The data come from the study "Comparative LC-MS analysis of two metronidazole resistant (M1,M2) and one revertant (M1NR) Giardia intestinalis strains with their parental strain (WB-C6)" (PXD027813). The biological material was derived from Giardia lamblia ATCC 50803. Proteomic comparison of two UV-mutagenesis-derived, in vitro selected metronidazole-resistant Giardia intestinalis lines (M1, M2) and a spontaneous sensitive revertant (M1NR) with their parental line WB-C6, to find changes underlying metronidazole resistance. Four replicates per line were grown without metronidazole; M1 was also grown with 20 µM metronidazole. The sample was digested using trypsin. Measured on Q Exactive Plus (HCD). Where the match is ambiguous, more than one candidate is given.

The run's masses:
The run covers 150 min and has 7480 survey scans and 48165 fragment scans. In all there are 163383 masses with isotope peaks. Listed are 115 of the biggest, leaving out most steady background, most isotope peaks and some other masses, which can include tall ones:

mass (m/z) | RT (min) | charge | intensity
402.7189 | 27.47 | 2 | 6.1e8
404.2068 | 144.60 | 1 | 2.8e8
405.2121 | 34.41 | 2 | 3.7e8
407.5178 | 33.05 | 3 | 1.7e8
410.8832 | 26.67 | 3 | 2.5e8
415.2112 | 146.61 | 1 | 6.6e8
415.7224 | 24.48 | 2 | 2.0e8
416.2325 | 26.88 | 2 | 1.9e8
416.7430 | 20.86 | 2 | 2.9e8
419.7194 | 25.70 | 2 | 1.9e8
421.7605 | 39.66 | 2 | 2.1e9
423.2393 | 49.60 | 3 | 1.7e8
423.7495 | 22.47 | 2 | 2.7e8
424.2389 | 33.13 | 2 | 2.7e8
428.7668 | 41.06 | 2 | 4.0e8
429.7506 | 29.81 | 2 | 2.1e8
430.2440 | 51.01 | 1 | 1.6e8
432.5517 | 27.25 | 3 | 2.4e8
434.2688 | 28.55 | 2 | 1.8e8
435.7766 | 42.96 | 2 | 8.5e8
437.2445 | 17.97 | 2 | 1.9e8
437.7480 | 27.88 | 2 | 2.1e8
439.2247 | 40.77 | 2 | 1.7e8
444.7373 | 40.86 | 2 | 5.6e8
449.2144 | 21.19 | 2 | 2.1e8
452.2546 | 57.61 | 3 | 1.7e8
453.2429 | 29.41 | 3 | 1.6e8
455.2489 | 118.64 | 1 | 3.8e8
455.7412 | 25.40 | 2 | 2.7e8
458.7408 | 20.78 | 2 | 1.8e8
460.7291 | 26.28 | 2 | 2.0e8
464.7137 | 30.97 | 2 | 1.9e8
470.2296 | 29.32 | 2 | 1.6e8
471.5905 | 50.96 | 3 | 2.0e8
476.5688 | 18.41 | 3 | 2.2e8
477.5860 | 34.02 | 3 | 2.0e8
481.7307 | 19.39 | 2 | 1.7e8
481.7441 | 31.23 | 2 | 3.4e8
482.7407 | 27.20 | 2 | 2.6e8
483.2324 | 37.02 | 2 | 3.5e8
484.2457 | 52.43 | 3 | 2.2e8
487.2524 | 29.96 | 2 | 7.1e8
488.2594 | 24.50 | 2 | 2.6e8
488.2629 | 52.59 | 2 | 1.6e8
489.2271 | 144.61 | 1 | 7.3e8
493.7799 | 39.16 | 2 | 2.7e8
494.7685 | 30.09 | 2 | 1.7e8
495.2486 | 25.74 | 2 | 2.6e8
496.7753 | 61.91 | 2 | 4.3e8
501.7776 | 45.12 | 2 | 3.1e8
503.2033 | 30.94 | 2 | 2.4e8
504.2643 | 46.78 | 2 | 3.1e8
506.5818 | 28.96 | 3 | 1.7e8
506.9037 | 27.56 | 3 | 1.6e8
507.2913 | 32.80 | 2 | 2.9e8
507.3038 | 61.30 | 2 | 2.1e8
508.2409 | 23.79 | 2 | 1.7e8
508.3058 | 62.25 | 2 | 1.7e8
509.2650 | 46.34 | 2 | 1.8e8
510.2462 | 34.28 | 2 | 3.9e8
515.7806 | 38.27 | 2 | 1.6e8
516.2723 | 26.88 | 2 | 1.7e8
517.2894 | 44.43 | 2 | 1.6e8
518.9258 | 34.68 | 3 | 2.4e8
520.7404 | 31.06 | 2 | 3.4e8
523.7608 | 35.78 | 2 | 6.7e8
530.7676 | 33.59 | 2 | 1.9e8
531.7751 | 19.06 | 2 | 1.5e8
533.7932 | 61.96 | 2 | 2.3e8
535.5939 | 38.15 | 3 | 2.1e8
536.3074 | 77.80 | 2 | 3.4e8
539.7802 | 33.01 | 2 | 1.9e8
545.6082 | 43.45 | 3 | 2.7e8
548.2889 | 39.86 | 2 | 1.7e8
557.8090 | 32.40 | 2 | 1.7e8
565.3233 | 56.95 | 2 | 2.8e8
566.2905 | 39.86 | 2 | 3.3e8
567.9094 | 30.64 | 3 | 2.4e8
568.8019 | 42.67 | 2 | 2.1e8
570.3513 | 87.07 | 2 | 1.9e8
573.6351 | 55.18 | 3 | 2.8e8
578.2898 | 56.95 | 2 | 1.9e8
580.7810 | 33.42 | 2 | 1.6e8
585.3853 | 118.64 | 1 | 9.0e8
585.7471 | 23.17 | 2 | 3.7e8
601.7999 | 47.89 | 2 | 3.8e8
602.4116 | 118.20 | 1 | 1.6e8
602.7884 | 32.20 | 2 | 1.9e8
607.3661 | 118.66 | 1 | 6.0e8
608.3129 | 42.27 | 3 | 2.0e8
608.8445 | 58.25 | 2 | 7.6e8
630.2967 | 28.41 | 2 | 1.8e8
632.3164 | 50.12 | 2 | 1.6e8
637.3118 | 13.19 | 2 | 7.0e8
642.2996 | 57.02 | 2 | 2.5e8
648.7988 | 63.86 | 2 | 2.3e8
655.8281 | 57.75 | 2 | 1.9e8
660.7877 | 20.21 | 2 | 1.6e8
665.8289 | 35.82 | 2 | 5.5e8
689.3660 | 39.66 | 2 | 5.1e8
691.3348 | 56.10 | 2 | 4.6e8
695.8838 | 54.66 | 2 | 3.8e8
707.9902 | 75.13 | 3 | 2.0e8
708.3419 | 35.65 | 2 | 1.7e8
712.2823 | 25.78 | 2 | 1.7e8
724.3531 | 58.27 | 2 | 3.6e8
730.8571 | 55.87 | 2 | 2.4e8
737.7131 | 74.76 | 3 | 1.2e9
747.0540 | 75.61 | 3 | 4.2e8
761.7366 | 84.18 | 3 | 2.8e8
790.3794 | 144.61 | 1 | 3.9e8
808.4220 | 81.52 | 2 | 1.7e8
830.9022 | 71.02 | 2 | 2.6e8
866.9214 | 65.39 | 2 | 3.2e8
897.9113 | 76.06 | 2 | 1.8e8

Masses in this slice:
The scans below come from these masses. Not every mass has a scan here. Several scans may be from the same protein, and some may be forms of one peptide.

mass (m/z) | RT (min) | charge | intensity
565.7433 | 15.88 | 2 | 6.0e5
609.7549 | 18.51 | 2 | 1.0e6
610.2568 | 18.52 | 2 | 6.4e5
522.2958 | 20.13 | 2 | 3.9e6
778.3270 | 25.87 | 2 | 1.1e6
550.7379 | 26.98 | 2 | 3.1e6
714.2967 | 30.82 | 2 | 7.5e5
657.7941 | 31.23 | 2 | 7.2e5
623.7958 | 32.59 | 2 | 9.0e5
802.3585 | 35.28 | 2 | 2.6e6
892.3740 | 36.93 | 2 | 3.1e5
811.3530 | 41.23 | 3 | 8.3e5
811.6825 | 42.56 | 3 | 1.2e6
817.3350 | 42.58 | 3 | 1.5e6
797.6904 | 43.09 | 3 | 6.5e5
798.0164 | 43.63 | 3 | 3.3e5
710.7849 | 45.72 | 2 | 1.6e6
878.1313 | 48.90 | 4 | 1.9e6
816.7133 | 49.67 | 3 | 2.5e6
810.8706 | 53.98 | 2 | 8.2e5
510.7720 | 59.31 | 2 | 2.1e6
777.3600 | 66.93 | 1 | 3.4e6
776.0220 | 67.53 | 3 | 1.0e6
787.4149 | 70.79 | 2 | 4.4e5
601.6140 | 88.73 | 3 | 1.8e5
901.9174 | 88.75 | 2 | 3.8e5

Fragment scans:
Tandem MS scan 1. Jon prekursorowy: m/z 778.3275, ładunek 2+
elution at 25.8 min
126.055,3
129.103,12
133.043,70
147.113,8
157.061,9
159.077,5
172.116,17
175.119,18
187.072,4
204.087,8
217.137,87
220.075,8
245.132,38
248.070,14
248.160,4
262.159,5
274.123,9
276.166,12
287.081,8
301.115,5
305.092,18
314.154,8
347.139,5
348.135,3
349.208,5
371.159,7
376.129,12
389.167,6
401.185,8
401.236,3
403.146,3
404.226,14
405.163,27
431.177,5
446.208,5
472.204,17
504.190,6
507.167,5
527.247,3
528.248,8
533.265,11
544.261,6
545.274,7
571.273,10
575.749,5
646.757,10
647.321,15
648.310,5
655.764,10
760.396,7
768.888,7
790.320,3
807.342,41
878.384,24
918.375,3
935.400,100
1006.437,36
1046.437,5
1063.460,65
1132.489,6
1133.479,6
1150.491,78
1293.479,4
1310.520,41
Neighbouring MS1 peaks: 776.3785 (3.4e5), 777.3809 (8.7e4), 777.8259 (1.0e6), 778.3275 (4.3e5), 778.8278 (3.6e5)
Matches:
- MLC[+57.0215]SGAGAC[+57.0215]NEQTR picked at isotope +1	99%
Protein: High cysteine membrane protein Group 1 (GL50803_0016318, A8BEV3)
Peak annotations: C(cam) immonium 133.043, y1 175.119, a2 217.137, int. C[+57.0215]S-CO 220.075, b2 245.132, int. C[+57.0215]S 248.070, int. LC[+57.0215] 274.123, y2 276.166, int. C[+57.0215]SG-H2O 287.081, int. C[+57.0215]SG 305.092, int. C[+57.0215]SGA 376.129, y3 404.226, b3 405.163, y7-NH3++ 431.177, y4 533.265, y11++ 575.749, y12-H2O++ 646.757, y12++ 655.764, y6-NH3 790.320, y6 807.342, y7 878.384, y8-NH3 918.375, y8 935.400, y9 1006.437, y10-NH3 1046.437, y10 1063.460, y11-H2O 1132.489, y11 1150.491, y12 1310.520

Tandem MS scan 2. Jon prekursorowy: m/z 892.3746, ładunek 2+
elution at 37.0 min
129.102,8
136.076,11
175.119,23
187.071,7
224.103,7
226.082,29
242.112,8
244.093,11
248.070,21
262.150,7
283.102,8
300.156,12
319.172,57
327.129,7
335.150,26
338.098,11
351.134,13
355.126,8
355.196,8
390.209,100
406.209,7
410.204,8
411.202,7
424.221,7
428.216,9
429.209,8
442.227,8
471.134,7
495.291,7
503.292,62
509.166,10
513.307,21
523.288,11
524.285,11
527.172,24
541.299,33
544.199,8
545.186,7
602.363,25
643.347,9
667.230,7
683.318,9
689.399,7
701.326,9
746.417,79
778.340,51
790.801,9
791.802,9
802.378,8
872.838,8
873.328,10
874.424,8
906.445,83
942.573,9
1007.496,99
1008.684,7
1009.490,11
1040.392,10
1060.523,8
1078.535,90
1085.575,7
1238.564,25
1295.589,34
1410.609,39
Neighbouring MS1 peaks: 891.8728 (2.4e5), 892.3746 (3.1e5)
Matches:
- ENEDGC[+57.0215]ATC[+57.0215]GSVIAGSR picked at isotope +1	99%
Protein: High cysteine membrane protein Group 1 (GL50803_0016318, A8BEV3)
Peak annotations: y1 175.119, b2-H2O 226.082, b2 244.093, y2 262.150, y3 319.172, b3-H2O 355.126, y4 390.209, b4-NH3 471.134, y5 503.292, b5-H2O 527.172, b5 545.186, y6 602.363, y7 689.399, y8 746.417, y9 906.445, y10 1007.496, y11-H2O 1060.523, y11 1078.535, y12 1238.564, y13 1295.589, y14 1410.609

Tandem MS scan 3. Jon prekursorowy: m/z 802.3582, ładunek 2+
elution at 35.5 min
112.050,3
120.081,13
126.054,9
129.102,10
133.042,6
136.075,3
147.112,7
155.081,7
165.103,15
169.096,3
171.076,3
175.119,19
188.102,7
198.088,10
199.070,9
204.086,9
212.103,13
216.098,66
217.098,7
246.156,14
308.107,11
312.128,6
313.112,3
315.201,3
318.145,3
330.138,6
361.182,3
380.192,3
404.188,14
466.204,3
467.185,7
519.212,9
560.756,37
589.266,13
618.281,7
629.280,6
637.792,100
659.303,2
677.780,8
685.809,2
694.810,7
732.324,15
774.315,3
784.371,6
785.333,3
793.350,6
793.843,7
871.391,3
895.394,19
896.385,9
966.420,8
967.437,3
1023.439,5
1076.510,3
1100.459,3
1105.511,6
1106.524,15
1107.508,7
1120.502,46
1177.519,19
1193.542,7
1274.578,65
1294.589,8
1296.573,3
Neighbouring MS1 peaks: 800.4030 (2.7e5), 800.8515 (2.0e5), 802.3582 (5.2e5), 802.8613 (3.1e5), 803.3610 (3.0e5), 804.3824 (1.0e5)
Matches:
- NTNPGPGAYNVDNDR	99%
Protein: SHIPPO repeat domain-containing protein (GL50803_009148, A8B9X5)
Peak annotations: Y immonium 136.075, int. PG 155.081, y1 175.119, a2 188.102, b2-H2O 198.088, b2-NH3 199.070, int. NP 212.103, b2 216.098, b3-H2O 312.128, b3-NH3 313.112, b3 330.138, int. PGPGA 380.192, y3 404.188, b5-H2O 466.204, b5-NH3 467.185, y4 519.212, y10++ 560.756, y11++ 589.266, y5 618.281, y12-NH3++ 629.280, y12++ 637.792, y13-H2O++ 685.809, y13++ 694.810, y6 732.324, p-H2O++ 793.350, p-NH3++ 793.843, y7 895.394, y8 966.420, y9 1023.439, y10 1120.502, y11 1177.519, y12 1274.578, b13-H2O 1296.573

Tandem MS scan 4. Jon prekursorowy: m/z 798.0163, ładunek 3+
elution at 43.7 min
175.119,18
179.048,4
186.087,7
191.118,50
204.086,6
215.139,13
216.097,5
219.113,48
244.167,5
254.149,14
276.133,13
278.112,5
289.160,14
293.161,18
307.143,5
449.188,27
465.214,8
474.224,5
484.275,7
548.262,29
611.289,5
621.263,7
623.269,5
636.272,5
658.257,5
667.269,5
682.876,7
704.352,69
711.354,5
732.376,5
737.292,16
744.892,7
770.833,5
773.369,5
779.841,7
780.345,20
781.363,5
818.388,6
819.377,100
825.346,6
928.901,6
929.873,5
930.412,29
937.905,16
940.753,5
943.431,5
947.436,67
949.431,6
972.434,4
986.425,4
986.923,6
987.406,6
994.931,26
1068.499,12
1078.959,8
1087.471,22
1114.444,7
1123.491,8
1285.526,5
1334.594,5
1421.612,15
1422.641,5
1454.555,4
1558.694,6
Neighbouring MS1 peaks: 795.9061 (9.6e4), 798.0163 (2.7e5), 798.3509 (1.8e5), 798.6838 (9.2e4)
Matches:
- FAGQNGC[+57.0215]VHSNC[+57.0215]IQN[+0.9840]GVVC[+57.0215]GGR	99%
Protein: High cysteine membrane protein Group 1 (GL50803_0016318, A8BEV3)
Peak annotations: y1 175.119, int. GQ 186.087, a2 191.118, b2 219.113, b3 276.133, y3 289.160, y4 449.188, y9++ 474.224, y5 548.262, b12-NH3++ 658.257, y7 704.352, y14-H2O++ 770.833, y14++ 779.841, y8 819.377, y17-H2O++ 928.901, y9-NH3 930.412, y17++ 937.905, y9 947.436, b18++ 972.434, y18-NH3++ 986.425, y18-NH3++ iso1 986.923, y18++ 994.931, y20-NH3++ 1078.959, y20++ 1087.471, y12 1334.594, y13 1421.612, y14 1558.694

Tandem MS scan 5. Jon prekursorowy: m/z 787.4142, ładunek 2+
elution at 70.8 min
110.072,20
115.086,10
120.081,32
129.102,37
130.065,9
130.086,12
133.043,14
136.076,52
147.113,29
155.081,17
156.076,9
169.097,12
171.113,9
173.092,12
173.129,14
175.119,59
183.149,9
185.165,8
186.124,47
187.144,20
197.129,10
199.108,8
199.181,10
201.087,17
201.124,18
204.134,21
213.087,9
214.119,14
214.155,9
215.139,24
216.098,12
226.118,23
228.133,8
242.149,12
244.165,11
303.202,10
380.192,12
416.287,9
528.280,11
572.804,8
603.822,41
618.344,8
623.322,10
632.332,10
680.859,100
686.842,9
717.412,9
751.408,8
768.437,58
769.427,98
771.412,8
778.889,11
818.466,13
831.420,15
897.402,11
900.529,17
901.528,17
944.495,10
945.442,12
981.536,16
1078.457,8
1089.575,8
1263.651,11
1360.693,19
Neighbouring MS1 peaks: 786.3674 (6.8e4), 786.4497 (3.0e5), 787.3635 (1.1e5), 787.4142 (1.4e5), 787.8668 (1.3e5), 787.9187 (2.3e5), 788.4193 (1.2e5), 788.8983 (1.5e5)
Matches:
- NVPGPGAYTVSDIVGK	99%
Protein: SHIPPO repeat domain-containing protein (GL50803_009148, A8B9X5)
Peak annotations: y1-H2O 129.102, y1-NH3 130.086, Y immonium 136.076, y1 147.113, a2 186.124, y2 204.134, b2 214.119, int. PGA 226.118, y3 303.202, int. PGPGA 380.192, y4 416.287, y12++ 603.822, y6 618.344, y13-H2O++ 623.322, y13++ 632.332, y14++ 680.859, y7 717.412, y8 818.466, y13 1263.651

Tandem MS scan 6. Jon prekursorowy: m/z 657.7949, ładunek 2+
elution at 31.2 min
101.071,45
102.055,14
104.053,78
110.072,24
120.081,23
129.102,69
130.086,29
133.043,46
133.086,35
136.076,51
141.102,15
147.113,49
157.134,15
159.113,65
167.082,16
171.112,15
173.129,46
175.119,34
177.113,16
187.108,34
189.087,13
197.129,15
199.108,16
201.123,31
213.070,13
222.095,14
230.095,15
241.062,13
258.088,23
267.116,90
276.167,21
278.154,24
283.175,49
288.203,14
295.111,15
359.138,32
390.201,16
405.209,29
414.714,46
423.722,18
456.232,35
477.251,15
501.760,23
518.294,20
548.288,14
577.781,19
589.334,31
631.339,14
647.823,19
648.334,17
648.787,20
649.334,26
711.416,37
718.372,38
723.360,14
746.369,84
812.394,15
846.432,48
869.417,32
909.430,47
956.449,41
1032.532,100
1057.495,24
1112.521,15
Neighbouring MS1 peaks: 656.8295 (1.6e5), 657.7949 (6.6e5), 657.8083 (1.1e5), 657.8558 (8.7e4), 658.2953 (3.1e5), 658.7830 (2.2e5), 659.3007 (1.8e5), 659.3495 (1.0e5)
Matches:
- C[+57.0215]PTSGYTAAQMK	99%
Protein: High cysteine membrane protein Group 1 (GL50803_0016318, A8BEV3)
Peak annotations: Q immonium 101.071, M immonium 104.053, y1-H2O 129.102, y1-NH3 130.086, a1 133.043, Y immonium 136.076, y1 147.113, a2 230.095, b2 258.088, y2 278.154, b3 359.138, y4 477.251, y5 548.288, y11++ 577.781, p-H2O++ 648.787, y6 649.334, y7 812.394, y8 869.417, y9 956.449, y10 1057.495

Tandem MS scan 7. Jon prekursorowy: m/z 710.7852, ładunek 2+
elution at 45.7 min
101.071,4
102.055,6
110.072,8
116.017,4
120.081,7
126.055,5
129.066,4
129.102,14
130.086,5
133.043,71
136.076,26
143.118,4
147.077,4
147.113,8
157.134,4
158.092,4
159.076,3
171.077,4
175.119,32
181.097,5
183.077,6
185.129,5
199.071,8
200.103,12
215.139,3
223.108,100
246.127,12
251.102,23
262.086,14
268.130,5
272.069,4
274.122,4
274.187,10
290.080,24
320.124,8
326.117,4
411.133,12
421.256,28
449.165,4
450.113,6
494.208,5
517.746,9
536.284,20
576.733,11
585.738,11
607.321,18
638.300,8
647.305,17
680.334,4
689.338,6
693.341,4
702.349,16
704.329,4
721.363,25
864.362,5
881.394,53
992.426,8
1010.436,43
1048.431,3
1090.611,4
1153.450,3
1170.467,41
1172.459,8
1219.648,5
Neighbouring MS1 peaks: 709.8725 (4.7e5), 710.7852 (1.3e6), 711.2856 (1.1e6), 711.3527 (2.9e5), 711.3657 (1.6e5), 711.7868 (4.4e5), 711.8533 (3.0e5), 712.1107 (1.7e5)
Matches:
- SYC[+57.0215]EC[+57.0215]NADFVR	99%
Protein: High cysteine membrane protein Group 1 (GL50803_0016318, A8BEV3)
Peak annotations: E immonium 102.055, F immonium 120.081, C(cam) immonium 133.043, Y immonium 136.076, y1-NH3 158.092, y1 175.119, a2 223.108, b2 251.102, int. C[+57.0215]E-CO 262.086, int. C[+57.0215]E-H2O 272.069, y2 274.187, int. C[+57.0215]E 290.080, b3 411.133, y3 421.256, int. C[+57.0215]EC[+57.0215] 450.113, y4 536.284, y9-H2O++ 576.733, y9++ 585.738, y5 607.321, y6-NH3 704.329, y6 721.363, y7-NH3 864.362, y7 881.394, y8-H2O 992.426, y8 1010.436, y9-NH3 1153.450, y9 1170.467

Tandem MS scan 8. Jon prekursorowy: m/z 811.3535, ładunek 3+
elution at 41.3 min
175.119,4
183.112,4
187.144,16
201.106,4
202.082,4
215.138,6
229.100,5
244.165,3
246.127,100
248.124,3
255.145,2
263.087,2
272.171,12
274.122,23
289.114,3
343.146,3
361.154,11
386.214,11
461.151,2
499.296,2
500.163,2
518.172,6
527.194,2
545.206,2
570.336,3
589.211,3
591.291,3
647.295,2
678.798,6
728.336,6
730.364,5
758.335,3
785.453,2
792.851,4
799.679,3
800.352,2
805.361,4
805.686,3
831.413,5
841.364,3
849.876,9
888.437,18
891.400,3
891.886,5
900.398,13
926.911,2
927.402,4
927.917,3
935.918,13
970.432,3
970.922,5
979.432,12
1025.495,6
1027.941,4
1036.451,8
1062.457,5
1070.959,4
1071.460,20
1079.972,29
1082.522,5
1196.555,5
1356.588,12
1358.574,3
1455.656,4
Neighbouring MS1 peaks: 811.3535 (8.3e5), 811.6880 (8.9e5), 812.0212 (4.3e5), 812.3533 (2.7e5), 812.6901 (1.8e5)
Matches:
- C[+57.0215]ISNSATNEVC[+57.0215]NGHGTC[+57.0215]AINPR	99%
Protein: High cysteine membrane protein Group 1 (GL50803_0016318, A8BEV3)
Peak annotations: y1 175.119, int. SN 202.082, a2 246.127, y2-NH3 255.145, y2 272.171, b2 274.122, int. SNS 289.114, b3-H2O 343.146, b3 361.154, y3 386.214, y4 499.296, b5-NH3 545.206, y5 570.336, y12++ 678.798, y13++ 728.336, y6 730.364, y14++ 792.851, p-NH3+++ 805.686, y7 831.413, y15-NH3++ 841.364, y15++ 849.876, y8 888.437, y16-H2O++ 891.400, y16-NH3++ 891.886, y16++ 900.398, y17-H2O++ 926.911, y17-NH3++ 927.402, y17++ 935.918, y18-H2O++ 970.432, y18-NH3++ 970.922, y18++ 979.432, y9 1025.495, y19-NH3++ 1027.941, y19++ 1036.451, y20-H2O++ 1070.959, y20-NH3++ 1071.460, y20++ 1079.972, y10 1082.522, y11 1196.555, y12 1356.588, y13 1455.656

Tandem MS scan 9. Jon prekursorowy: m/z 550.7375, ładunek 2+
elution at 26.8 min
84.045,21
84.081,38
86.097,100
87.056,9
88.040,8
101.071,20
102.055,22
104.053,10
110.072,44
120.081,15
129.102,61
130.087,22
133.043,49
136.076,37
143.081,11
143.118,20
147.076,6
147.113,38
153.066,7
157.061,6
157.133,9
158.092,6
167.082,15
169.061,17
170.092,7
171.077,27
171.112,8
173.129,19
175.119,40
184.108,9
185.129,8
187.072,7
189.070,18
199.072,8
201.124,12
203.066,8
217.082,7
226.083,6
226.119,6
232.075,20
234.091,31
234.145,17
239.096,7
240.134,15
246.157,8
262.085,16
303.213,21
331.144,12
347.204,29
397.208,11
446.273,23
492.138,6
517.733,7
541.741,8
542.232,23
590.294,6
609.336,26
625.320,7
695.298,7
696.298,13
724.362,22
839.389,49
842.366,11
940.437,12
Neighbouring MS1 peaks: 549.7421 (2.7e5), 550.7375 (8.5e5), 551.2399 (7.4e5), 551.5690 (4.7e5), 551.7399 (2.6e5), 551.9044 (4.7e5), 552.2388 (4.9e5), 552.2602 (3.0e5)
Matches:
- C[+57.0215]TDDYVTAR	99%
Protein: High cysteine membrane protein Group 1 (GL50803_0016318, A8BEV3)
Peak annotations: D immonium 88.040, a1 133.043, Y immonium 136.076, y1-NH3 158.092, y1 175.119, a2 234.091, y2 246.157, b2 262.085, y3 347.204, y4 446.273, b4 492.138, y5 609.336, y6 724.362, y7 839.389, y8 940.437

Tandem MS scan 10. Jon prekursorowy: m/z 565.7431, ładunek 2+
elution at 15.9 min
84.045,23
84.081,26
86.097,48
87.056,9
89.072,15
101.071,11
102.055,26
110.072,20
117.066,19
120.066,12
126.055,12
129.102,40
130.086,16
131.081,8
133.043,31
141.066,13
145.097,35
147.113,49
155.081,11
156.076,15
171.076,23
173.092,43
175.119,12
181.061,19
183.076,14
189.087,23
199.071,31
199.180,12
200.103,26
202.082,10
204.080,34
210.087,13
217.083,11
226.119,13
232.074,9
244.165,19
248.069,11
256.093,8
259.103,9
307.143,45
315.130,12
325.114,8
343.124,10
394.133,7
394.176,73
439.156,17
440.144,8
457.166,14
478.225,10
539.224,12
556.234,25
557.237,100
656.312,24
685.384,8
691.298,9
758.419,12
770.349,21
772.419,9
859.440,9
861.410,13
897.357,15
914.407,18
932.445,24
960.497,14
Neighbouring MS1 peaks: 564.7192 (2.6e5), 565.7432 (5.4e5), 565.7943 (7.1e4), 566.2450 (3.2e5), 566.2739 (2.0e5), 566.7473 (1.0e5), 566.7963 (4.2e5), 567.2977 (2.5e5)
Matches:
- ESGSNVYSC[+57.0215]K	99%
Protein: High cysteine membrane protein Group 1 (GL50803_0016318, A8BEV3)
Peak annotations: E-H2O immonium 84.045, K-NH3 immonium 84.081, N immonium 87.056, a1 102.055, y1-H2O 129.102, y1-NH3 130.086, C(cam) immonium 133.043, y1 147.113, a2 189.087, b2-H2O 199.071, b2 217.083, b3-H2O 256.093, int. GSN 259.103, y2 307.143, b4-H2O 343.124, y3 394.176, b5-H2O 457.166, y4-H2O 539.224, b6-H2O 556.234, y4 557.237, y5 656.312, y6 770.349, y8 914.407

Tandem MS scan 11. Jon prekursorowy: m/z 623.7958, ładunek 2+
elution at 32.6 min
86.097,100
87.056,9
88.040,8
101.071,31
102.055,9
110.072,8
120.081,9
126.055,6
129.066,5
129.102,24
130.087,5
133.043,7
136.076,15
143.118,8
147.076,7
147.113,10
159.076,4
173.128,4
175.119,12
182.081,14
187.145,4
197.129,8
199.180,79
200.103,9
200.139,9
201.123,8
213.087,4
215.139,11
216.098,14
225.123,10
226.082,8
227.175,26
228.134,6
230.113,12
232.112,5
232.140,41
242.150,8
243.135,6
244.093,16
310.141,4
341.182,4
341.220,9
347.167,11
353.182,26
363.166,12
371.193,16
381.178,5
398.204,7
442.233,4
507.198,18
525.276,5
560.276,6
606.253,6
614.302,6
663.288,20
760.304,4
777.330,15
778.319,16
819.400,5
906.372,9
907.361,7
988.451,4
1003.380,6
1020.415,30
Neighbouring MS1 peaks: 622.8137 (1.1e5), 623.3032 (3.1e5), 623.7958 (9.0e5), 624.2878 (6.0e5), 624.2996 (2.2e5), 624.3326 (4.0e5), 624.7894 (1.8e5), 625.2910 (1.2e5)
Matches:
- LINENGVC[+57.0215]N[+0.9840]GR	99%
Protein: High cysteine membrane protein Group 1 (GL50803_0016318, A8BEV3)
Peak annotations: L/I immonium 86.097, N immonium 87.056, E immonium 102.055, C(cam) immonium 133.043, y1 175.119, a2 199.180, int. IN-CO 200.139, int. NE-CO 216.098, int. NE-H2O 226.082, b2 227.175, int. IN 228.134, y2 232.140, int. NE 244.093, b3 341.220, y3 347.167, y4 507.198, y6 663.288, y7-NH3 760.304, y7 777.330, y8 906.372, y9-NH3 1003.380, y9 1020.415

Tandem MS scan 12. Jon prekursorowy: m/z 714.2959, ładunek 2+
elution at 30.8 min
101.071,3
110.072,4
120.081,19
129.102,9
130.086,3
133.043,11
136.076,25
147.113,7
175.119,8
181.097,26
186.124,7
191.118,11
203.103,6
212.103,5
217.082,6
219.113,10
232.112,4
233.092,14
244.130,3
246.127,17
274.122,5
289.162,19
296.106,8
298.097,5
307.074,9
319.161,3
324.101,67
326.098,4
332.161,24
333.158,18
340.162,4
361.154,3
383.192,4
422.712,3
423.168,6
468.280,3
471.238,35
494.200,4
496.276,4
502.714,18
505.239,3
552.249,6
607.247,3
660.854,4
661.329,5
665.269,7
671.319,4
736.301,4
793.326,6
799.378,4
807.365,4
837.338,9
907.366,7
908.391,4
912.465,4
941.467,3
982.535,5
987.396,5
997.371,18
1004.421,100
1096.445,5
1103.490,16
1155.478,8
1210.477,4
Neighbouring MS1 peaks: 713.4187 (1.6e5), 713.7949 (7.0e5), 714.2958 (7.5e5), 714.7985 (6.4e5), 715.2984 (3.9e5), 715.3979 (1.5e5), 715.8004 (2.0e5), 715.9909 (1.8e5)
Matches:
- YC[+57.0215]VPNQC[+57.0215]TDNR picked at isotope +1	99%
Protein: High cysteine membrane protein Group 1 (GL50803_0016318, A8BEV3)
Peak annotations: Q immonium 101.071, C(cam) immonium 133.043, Y immonium 136.076, y1 175.119, int. PN 212.103, int. TD 217.082, y2 289.162, a2 296.106, b2 324.101, int. PNQ 340.162, b3 423.168, y8-NH3++ 494.200, y8++ 502.714, y4 505.239, y9++ 552.249, y5 665.269, y6 793.326, y7 907.366, y8-NH3 987.396, y8 1004.421, y9 1103.490

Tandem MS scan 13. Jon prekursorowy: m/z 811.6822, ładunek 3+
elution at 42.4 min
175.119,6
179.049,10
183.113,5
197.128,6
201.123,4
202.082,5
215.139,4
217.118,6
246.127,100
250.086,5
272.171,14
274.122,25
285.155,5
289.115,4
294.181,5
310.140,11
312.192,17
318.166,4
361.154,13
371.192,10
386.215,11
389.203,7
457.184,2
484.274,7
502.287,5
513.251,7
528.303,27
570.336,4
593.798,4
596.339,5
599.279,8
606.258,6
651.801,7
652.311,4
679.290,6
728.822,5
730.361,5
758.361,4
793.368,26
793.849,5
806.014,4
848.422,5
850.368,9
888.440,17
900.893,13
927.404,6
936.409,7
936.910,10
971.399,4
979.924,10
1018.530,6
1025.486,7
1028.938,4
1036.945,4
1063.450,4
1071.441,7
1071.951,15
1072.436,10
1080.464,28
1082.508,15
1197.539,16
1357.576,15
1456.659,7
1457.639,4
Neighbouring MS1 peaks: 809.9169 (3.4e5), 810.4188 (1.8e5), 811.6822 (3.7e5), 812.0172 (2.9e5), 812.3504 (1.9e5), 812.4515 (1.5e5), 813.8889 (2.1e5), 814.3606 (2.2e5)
Against scan 8, this peptide measures about 0.99 Da heavier. The peaks in common include that scan's y1, y2, y3, y5, y6, y8, y9 and y10. Shifted by that mass, divided by the ion's charge: scan 8's y11 to 1197.539, y12 to 1357.576, y12++ to 679.290, y13 to 1456.659, y13++ to 728.822.
Matches:
- C[+57.0215]ISNSATNEVC[+57.0215]N[+0.9840]GHGTC[+57.0215]AINPR	99%
Protein: High cysteine membrane protein Group 1 (GL50803_0016318, A8BEV3)
Peak annotations: y1 175.119, int. IS-H2O 183.113, int. IS 201.123, int. SN 202.082, a2 246.127, y2 272.171, b2 274.122, int. SNS 289.115, b3 361.154, y3 386.215, b4-H2O 457.184, y9++ 513.251, y5 570.336, y11++ 599.279, y12++ 679.290, y13++ 728.822, y6 730.361, p-NH3+++ 806.014, y15++ 850.368, y8 888.440, y16++ 900.893, y17-H2O++ 927.404, y17++ 936.409, y17++ iso1 936.910, y18-NH3++ 971.399, y18++ 979.924, y9 1025.486, y19++ 1036.945, y20-NH3++ 1071.951, b20-H2O++ 1072.436, y20++ 1080.464, y10 1082.508, y11 1197.539, y12 1357.576, y13 1456.659

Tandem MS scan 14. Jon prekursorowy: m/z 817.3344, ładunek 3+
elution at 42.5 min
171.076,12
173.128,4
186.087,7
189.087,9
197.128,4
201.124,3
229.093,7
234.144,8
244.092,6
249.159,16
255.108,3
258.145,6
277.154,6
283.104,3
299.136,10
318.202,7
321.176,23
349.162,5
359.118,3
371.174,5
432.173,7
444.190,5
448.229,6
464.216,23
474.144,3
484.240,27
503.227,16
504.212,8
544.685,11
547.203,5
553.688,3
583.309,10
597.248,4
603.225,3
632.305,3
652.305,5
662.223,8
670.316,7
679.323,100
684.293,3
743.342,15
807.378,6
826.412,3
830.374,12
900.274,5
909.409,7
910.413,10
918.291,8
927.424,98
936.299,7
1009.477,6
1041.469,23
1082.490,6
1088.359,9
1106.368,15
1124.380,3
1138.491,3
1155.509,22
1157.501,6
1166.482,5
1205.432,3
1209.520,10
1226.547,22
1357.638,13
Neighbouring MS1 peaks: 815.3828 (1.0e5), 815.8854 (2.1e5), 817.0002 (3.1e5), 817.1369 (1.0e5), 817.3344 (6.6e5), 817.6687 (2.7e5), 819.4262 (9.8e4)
Matches:
- STQDDDC[+57.0215]GGSTVANNPSC[+57.0215]VYSSK picked at isotope +1	99%
Protein: High cysteine membrane protein Group 1 (GL50803_0016318, A8BEV3)
Peak annotations: b2-H2O 171.076, int. TV-CO 173.128, int. AN 186.087, b2 189.087, int. TV 201.124, int. NN 229.093, y2 234.144, int. QD 244.092, b3-H2O 299.136, y3 321.176, int. QDD 359.118, b4 432.173, int. PSC[+57.0215]V 444.190, y8++ 464.216, int. QDDD 474.144, y4 484.240, b5 547.203, y5 583.309, b6 662.223, y6 743.342, y7 830.374, y8-H2O 909.409, y8-H2O iso1 910.413, b9-H2O 918.291, y8 927.424, b9 936.299, y9 1041.469, b11-H2O 1106.368, b11 1124.380, y10-NH3 1138.491, y10 1155.509, b12-H2O 1205.432, y11-NH3 1209.520, y11 1226.547

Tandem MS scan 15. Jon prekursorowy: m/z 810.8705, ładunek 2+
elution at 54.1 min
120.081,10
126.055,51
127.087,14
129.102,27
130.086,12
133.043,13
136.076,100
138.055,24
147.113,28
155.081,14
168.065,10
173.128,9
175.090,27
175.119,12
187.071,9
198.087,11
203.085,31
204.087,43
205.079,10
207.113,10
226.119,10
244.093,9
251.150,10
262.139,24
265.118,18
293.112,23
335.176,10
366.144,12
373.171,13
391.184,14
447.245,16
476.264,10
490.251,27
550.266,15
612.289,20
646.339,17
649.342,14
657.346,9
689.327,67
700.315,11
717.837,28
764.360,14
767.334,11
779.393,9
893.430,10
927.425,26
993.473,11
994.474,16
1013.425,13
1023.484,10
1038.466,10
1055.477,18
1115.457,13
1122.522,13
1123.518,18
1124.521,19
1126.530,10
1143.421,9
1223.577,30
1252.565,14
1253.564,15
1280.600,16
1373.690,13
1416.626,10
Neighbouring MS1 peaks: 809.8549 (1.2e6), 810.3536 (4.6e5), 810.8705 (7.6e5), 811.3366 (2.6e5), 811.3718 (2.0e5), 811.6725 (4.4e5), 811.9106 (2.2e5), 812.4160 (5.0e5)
Matches:
- DAGPGPAQYDVTNGMK	99%
Protein: SHIPPO repeat domain-containing protein (GL50803_009148, A8B9X5)
Peak annotations: y1-H2O 129.102, y1-NH3 130.086, Y immonium 136.076, y1 147.113, b2 187.071, int. AGP 226.119, b3 244.093, y3 335.176, y5 550.266, y11++ 612.289, y6 649.342, y13++ 689.327, y14++ 717.837, y7 764.360, y8 927.425, y9-NH3 1038.466, y9 1055.477, y10 1126.530, y11 1223.577, y12 1280.600

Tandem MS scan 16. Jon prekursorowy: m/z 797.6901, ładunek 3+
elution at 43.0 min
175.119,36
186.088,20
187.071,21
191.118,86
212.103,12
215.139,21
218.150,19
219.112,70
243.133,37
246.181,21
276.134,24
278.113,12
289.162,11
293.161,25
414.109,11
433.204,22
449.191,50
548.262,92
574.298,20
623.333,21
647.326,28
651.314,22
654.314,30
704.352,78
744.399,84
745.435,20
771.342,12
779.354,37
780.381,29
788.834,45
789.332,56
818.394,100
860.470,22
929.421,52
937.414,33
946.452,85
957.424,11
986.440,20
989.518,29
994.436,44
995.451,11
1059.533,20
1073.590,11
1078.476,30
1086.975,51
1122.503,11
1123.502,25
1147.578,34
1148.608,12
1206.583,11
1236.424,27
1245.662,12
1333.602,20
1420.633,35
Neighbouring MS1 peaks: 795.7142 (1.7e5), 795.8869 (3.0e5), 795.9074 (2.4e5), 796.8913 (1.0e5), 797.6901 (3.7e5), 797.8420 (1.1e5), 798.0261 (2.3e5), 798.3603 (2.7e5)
Compared with scan 4, the neutral mass is about 0.98 Da lighter. Shared peaks include scan 4's b2, b3, y1, y3, y4, y5 and y7. Moved by the same mass, divided by the ion's charge: scan 4's y8 to 818.394, y9 to 946.452, y12 to 1333.602, y13 to 1420.633, y14++ to 779.354.
Matches:
- FAGQNGC[+57.0215]VHSNC[+57.0215]IQNGVVC[+57.0215]GGR	99%
Protein: High cysteine membrane protein Group 1 (GL50803_0016318, A8BEV3)
Peak annotations: y1 175.119, int. GQ 186.088, a2 191.118, b2 219.112, b3 276.134, y3 289.162, y4 449.191, y5 548.262, y6 647.326, y7 704.352, y14++ 779.354, y8 818.394, y9-NH3 929.421, y17++ 937.414, y9 946.452, y18++ 994.436, y10 1059.533, y20++ 1086.975, y21++ 1122.503, y12 1333.602, y13 1420.633

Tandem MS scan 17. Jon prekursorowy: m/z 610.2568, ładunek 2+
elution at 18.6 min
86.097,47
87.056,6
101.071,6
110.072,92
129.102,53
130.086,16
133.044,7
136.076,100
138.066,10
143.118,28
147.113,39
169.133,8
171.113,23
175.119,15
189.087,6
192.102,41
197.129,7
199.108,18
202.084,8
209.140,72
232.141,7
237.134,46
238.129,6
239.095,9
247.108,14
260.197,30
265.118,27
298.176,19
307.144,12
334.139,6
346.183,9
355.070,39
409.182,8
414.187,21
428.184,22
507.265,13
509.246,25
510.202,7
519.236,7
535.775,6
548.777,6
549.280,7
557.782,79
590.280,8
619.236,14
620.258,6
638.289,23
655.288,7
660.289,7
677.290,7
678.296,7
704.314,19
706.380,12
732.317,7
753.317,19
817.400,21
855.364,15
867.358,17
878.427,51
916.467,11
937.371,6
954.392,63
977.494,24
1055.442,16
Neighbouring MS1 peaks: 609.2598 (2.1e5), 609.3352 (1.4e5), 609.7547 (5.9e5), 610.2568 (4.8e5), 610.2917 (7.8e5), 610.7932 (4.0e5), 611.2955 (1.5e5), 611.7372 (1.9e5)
Matches:
- YTSNDEYNGR picked at isotope +1	99%
Protein: High cysteine membrane protein Group 1 (GL50803_0016318, A8BEV3)
Peak annotations: N immonium 87.056, Y immonium 136.076, y1 175.119, y2 232.141, b2-H2O 247.108, b2 265.118, b3-H2O 334.139, y3 346.183, y4 509.246, y5 638.289, y6 753.317, y7 867.358, y8-NH3 937.371, y8 954.392, y9 1055.442

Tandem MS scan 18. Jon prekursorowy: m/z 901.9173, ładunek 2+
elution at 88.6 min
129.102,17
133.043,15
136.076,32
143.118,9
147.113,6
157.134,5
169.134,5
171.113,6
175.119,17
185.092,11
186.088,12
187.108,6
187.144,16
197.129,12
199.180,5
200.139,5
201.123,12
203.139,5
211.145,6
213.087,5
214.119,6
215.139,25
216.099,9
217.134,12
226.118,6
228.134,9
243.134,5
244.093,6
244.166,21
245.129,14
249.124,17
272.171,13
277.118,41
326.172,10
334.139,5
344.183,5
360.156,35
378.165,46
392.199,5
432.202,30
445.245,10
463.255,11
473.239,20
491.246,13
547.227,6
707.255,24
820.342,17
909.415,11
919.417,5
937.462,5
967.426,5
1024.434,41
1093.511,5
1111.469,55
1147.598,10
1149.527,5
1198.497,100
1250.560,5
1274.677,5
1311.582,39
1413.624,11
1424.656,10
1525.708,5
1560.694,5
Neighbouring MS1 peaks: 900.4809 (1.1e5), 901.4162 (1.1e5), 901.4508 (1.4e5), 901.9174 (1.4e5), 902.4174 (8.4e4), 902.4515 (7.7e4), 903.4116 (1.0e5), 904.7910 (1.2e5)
Matches:
- FETLLSSGFIC[+57.0215]DC[+57.0215]PR picked at isotope +1	99%
Protein: High cysteine membrane protein Group 1 (GL50803_0016318, A8BEV3)
Peak annotations: C(cam) immonium 133.043, y1 175.119, int. TL-CO 187.144, int. TL-H2O 197.129, int. LS 201.123, int. TL 215.139, a2 249.124, y2 272.171, b2 277.118, int. ETL-H2O 326.172, int. ETL 344.183, b3-H2O 360.156, b3 378.165, y3 432.202, a4 463.255, b4-H2O 473.239, b4 491.246, y4 547.227, y5 707.255, y6 820.342, y8 1024.434, y9 1111.469, y10 1198.497, y11 1311.582, y12 1424.656, y13 1525.708

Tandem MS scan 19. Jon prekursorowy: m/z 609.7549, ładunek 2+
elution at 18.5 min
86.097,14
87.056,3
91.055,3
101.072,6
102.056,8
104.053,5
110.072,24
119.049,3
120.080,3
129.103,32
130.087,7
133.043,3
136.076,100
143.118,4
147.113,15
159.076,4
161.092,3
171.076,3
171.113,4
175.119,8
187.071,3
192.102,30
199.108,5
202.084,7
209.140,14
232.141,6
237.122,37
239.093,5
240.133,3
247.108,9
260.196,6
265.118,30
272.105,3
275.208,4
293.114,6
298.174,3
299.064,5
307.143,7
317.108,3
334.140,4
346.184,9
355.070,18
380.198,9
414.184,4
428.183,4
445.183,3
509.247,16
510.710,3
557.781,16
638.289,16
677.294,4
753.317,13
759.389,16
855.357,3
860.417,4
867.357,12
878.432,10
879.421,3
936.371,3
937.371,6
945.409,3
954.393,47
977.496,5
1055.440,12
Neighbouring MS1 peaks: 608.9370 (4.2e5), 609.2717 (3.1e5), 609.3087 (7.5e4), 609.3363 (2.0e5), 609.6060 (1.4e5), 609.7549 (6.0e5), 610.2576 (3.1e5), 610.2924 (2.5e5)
Matches:
- YTSNDEYNGR	99%
Protein: High cysteine membrane protein Group 1 (GL50803_0016318, A8BEV3)
Peak annotations: N immonium 87.056, E immonium 102.056, Y immonium 136.076, y1 175.119, int. SN 202.084, y2 232.141, a2 237.122, b2-H2O 247.108, b2 265.118, int. EY 293.114, int. SND 317.108, b3-H2O 334.140, y3 346.184, y4 509.247, y5 638.289, y6 753.317, y7 867.357, y8-NH3 937.371, y8 954.393, y9 1055.440

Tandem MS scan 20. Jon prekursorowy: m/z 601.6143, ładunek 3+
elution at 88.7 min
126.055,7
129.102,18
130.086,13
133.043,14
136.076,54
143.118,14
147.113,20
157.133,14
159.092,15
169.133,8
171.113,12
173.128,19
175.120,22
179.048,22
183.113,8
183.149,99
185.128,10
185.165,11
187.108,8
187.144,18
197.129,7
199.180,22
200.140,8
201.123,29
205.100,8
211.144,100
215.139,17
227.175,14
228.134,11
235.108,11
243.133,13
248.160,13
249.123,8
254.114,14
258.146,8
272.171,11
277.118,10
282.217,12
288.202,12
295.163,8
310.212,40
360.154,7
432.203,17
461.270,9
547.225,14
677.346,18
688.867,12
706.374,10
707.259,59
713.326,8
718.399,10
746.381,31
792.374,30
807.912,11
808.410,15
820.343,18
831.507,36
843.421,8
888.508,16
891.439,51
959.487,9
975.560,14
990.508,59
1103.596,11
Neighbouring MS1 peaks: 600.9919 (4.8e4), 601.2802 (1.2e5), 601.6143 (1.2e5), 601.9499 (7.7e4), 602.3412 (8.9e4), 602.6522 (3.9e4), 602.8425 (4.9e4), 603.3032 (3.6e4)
Matches:
- FETLLSSGFIC[+57.0215]DC[+57.0215]PR picked at isotope +1	90%
Protein: High cysteine membrane protein Group 1 (GL50803_0016318, A8BEV3)
Peak annotations: C(cam) immonium 133.043, y1 175.120, a2 249.123, y2 272.171, b2 277.118, b3-H2O 360.154, y3 432.203, y4 547.225, y5 707.259, y6 820.343

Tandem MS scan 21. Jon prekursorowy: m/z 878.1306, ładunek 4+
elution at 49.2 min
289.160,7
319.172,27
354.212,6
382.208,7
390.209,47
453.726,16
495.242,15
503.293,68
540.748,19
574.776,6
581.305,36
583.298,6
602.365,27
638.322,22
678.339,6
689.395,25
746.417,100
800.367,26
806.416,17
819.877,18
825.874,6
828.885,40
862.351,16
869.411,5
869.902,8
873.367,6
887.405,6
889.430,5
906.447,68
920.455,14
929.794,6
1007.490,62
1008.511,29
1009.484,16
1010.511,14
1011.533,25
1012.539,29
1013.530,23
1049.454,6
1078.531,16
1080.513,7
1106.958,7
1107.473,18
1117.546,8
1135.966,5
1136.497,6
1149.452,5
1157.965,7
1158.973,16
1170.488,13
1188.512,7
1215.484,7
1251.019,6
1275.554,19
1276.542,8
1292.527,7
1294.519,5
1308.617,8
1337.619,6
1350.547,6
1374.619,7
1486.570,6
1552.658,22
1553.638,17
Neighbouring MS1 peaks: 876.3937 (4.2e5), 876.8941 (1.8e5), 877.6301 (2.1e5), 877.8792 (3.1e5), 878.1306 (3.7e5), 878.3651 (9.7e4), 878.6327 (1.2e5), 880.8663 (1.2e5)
Matches:
- VHSTGVGPANC[+57.0215]IDEC[+57.0215]KENEDGC[+57.0215]ATC[+57.0215]GSVIAGSR picked at isotope +2	99%
Protein: High cysteine membrane protein Group 1 (GL50803_0016318, A8BEV3)
Peak annotations: y3 319.172, y4 390.209, y9++ 453.726, y10-H2O++ 495.242, y5 503.293, b11++ 540.748, b6 581.305, y6 602.365, b7 638.322, y7 689.395, y8 746.417, b9 806.416, p-NH3++++ 873.367, y9-NH3 889.430, y9 906.447, b10 920.455, y10 1007.490, b19++ 1049.454, y11 1078.531, b20++ 1106.958, y21-NH3++ 1149.452, y21++ 1157.965, b22++ 1215.484, b23++ 1251.019, b24-H2O++ 1292.527, y23++ 1294.519, b13 1308.617

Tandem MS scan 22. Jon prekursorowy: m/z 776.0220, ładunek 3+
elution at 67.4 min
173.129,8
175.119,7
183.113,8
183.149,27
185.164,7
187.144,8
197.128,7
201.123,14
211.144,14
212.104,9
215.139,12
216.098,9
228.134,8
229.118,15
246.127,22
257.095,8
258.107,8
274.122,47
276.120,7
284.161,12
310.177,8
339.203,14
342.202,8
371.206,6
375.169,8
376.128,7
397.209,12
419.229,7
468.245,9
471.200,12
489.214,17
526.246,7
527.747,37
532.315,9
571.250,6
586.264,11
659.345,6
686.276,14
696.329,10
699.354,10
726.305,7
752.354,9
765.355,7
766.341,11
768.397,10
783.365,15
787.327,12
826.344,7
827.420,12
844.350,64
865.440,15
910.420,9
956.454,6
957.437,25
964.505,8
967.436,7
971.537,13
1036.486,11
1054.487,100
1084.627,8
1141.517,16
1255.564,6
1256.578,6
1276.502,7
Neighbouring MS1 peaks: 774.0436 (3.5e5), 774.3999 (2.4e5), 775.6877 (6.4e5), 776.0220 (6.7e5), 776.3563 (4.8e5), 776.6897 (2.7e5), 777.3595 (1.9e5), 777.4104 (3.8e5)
Matches:
- LC[+57.0215]TNPLQENNSPLGTC[+57.0215]ESYK picked at isotope +1	99%
Protein: High cysteine membrane protein Group 1 (GL50803_0016318, A8BEV3)
Peak annotations: int. PL-CO 183.149, int. PL 211.144, int. NP 212.104, int. TN 216.098, a2 246.127, int. QE 258.107, b2 274.122, y2 310.177, int. PLQ 339.203, b3 375.169, int. C[+57.0215]TN 376.128, y3 397.209, int. PLQE 468.245, b4-H2O 471.200, b4 489.214, y4 526.246, y9++ 527.747, b5 586.264, y5 686.276, int. PLQENN 696.329, b6 699.354, y6 787.327, y7-H2O 826.344, y7 844.350, y16-NH3++ 910.420, b8 956.454, y8 957.437, y17-NH3++ 967.436, y9-H2O 1036.486, y9 1054.487, y10 1141.517, y11 1255.564, y11 iso1 1256.578

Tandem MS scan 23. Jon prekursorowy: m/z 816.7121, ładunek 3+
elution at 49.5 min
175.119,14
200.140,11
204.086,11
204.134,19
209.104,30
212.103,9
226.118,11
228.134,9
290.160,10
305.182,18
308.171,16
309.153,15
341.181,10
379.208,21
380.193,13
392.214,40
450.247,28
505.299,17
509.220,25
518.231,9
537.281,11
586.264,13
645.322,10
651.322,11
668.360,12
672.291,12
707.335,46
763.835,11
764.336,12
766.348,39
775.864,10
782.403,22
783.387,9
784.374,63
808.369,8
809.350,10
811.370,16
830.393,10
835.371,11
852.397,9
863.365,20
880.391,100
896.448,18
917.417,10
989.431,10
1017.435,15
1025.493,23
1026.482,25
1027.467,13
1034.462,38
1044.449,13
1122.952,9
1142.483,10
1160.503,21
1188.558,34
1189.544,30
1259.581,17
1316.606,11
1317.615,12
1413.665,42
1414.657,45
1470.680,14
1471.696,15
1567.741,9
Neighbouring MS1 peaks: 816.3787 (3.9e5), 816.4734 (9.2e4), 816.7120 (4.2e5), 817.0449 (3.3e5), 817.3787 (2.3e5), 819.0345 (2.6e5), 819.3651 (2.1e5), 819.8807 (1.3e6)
Matches:
- HAVAASNDNPGPGAYENNYLSTGK picked at isotope +1	99%
Protein: SHIPPO repeat domain-containing protein (GL50803_009148, A8B9X5)
Peak annotations: y2 204.134, b2 209.104, int. NP 212.103, int. PGA 226.118, b3-H2O 290.160, y3 305.182, b3 308.171, int. PGPG 309.153, b4 379.208, int. PGPGA 380.193, y4 392.214, b5 450.247, y5 505.299, b11-NH3++ 509.220, b6 537.281, b13-NH3++ 586.264, b7 651.322, y6 668.360, y13++ 707.335, b8 766.348, y15-NH3++ 775.864, y7 782.403, y15++ 784.374, a9 852.397, b9-NH3 863.365, b9 880.391, y8 896.448, b11-NH3 1017.435, y9 1025.493, b11 1034.462, b14 1259.581, y12 1316.606, y12 iso1 1317.615, y13 1413.665, y13 iso1 1414.657, y14 1470.680, y14 iso1 1471.696, y15 1567.741

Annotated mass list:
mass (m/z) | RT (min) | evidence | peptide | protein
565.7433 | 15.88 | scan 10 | ESGSNVYSC[+57.0215]K | High cysteine membrane protein Group 1 (A8BEV3)
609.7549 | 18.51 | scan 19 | YTSNDEYNGR | High cysteine membrane protein Group 1 (A8BEV3)
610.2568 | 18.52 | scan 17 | YTSNDEYNGR picked at isotope +1 | High cysteine membrane protein Group 1 (A8BEV3)
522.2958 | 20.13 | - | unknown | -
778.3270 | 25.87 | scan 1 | MLC[+57.0215]SGAGAC[+57.0215]NEQTR picked at isotope +1 | High cysteine membrane protein Group 1 (A8BEV3)
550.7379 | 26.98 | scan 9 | C[+57.0215]TDDYVTAR | High cysteine membrane protein Group 1 (A8BEV3)
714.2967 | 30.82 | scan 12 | YC[+57.0215]VPNQC[+57.0215]TDNR picked at isotope +1 | High cysteine membrane protein Group 1 (A8BEV3)
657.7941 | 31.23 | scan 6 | C[+57.0215]PTSGYTAAQMK | High cysteine membrane protein Group 1 (A8BEV3)
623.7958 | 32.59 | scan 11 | LINENGVC[+57.0215]N[+0.9840]GR | High cysteine membrane protein Group 1 (A8BEV3)
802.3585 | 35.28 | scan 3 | NTNPGPGAYNVDNDR | SHIPPO repeat domain-containing protein (A8B9X5)
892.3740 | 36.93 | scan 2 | ENEDGC[+57.0215]ATC[+57.0215]GSVIAGSR picked at isotope +1 | High cysteine membrane protein Group 1 (A8BEV3)
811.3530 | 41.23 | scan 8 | C[+57.0215]ISNSATNEVC[+57.0215]NGHGTC[+57.0215]AINPR | High cysteine membrane protein Group 1 (A8BEV3)
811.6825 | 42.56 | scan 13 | C[+57.0215]ISNSATNEVC[+57.0215]N[+0.9840]GHGTC[+57.0215]AINPR | High cysteine membrane protein Group 1 (A8BEV3)
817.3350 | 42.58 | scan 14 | STQDDDC[+57.0215]GGSTVANNPSC[+57.0215]VYSSK picked at isotope +1 | High cysteine membrane protein Group 1 (A8BEV3)
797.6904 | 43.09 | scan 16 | FAGQNGC[+57.0215]VHSNC[+57.0215]IQNGVVC[+57.0215]GGR | High cysteine membrane protein Group 1 (A8BEV3)
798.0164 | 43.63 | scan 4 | FAGQNGC[+57.0215]VHSNC[+57.0215]IQN[+0.9840]GVVC[+57.0215]GGR | High cysteine membrane protein Group 1 (A8BEV3)
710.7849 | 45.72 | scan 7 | SYC[+57.0215]EC[+57.0215]NADFVR | High cysteine membrane protein Group 1 (A8BEV3)
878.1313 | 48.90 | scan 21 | VHSTGVGPANC[+57.0215]IDEC[+57.0215]KENEDGC[+57.0215]ATC[+57.0215]GSVIAGSR picked at isotope +2 | High cysteine membrane protein Group 1 (A8BEV3)
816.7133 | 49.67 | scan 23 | HAVAASNDNPGPGAYENNYLSTGK picked at isotope +1 | SHIPPO repeat domain-containing protein (A8B9X5)
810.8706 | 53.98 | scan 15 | DAGPGPAQYDVTNGMK | SHIPPO repeat domain-containing protein (A8B9X5)
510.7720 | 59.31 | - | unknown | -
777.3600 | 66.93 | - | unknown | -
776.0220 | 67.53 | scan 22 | LC[+57.0215]TNPLQENNSPLGTC[+57.0215]ESYK picked at isotope +1 | High cysteine membrane protein Group 1 (A8BEV3)
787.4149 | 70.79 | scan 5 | NVPGPGAYTVSDIVGK | SHIPPO repeat domain-containing protein (A8B9X5)
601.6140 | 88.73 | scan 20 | FETLLSSGFIC[+57.0215]DC[+57.0215]PR picked at isotope +1 | High cysteine membrane protein Group 1 (A8BEV3)
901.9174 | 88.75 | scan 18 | FETLLSSGFIC[+57.0215]DC[+57.0215]PR picked at isotope +1 | High cysteine membrane protein Group 1 (A8BEV3)

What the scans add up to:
- Scans 1, 2, 4, 6, 7, 8, 9, 10, 11, 12, 13, 14, 16, 17, 18, 19, 20, 21 and 22: 15 peptides of High cysteine membrane protein Group 1 (GL50803_0016318, A8BEV3). These scans cover residues 40-54, 394-407, 428-438, 542-561, 797-807, 995-1016, 1170-1180, 1303-1325, 1392-1413, 1421-1429, 1472-1493, 1656-1665 and 1765-1797 of its 2076 residues.
- Scans 3, 5, 15 and 23: 4 peptides of SHIPPO repeat domain-containing protein (GL50803_009148, A8B9X5). These scans cover residues 40-55, 77-92, 104-127 and 144-158 of its 212 residues.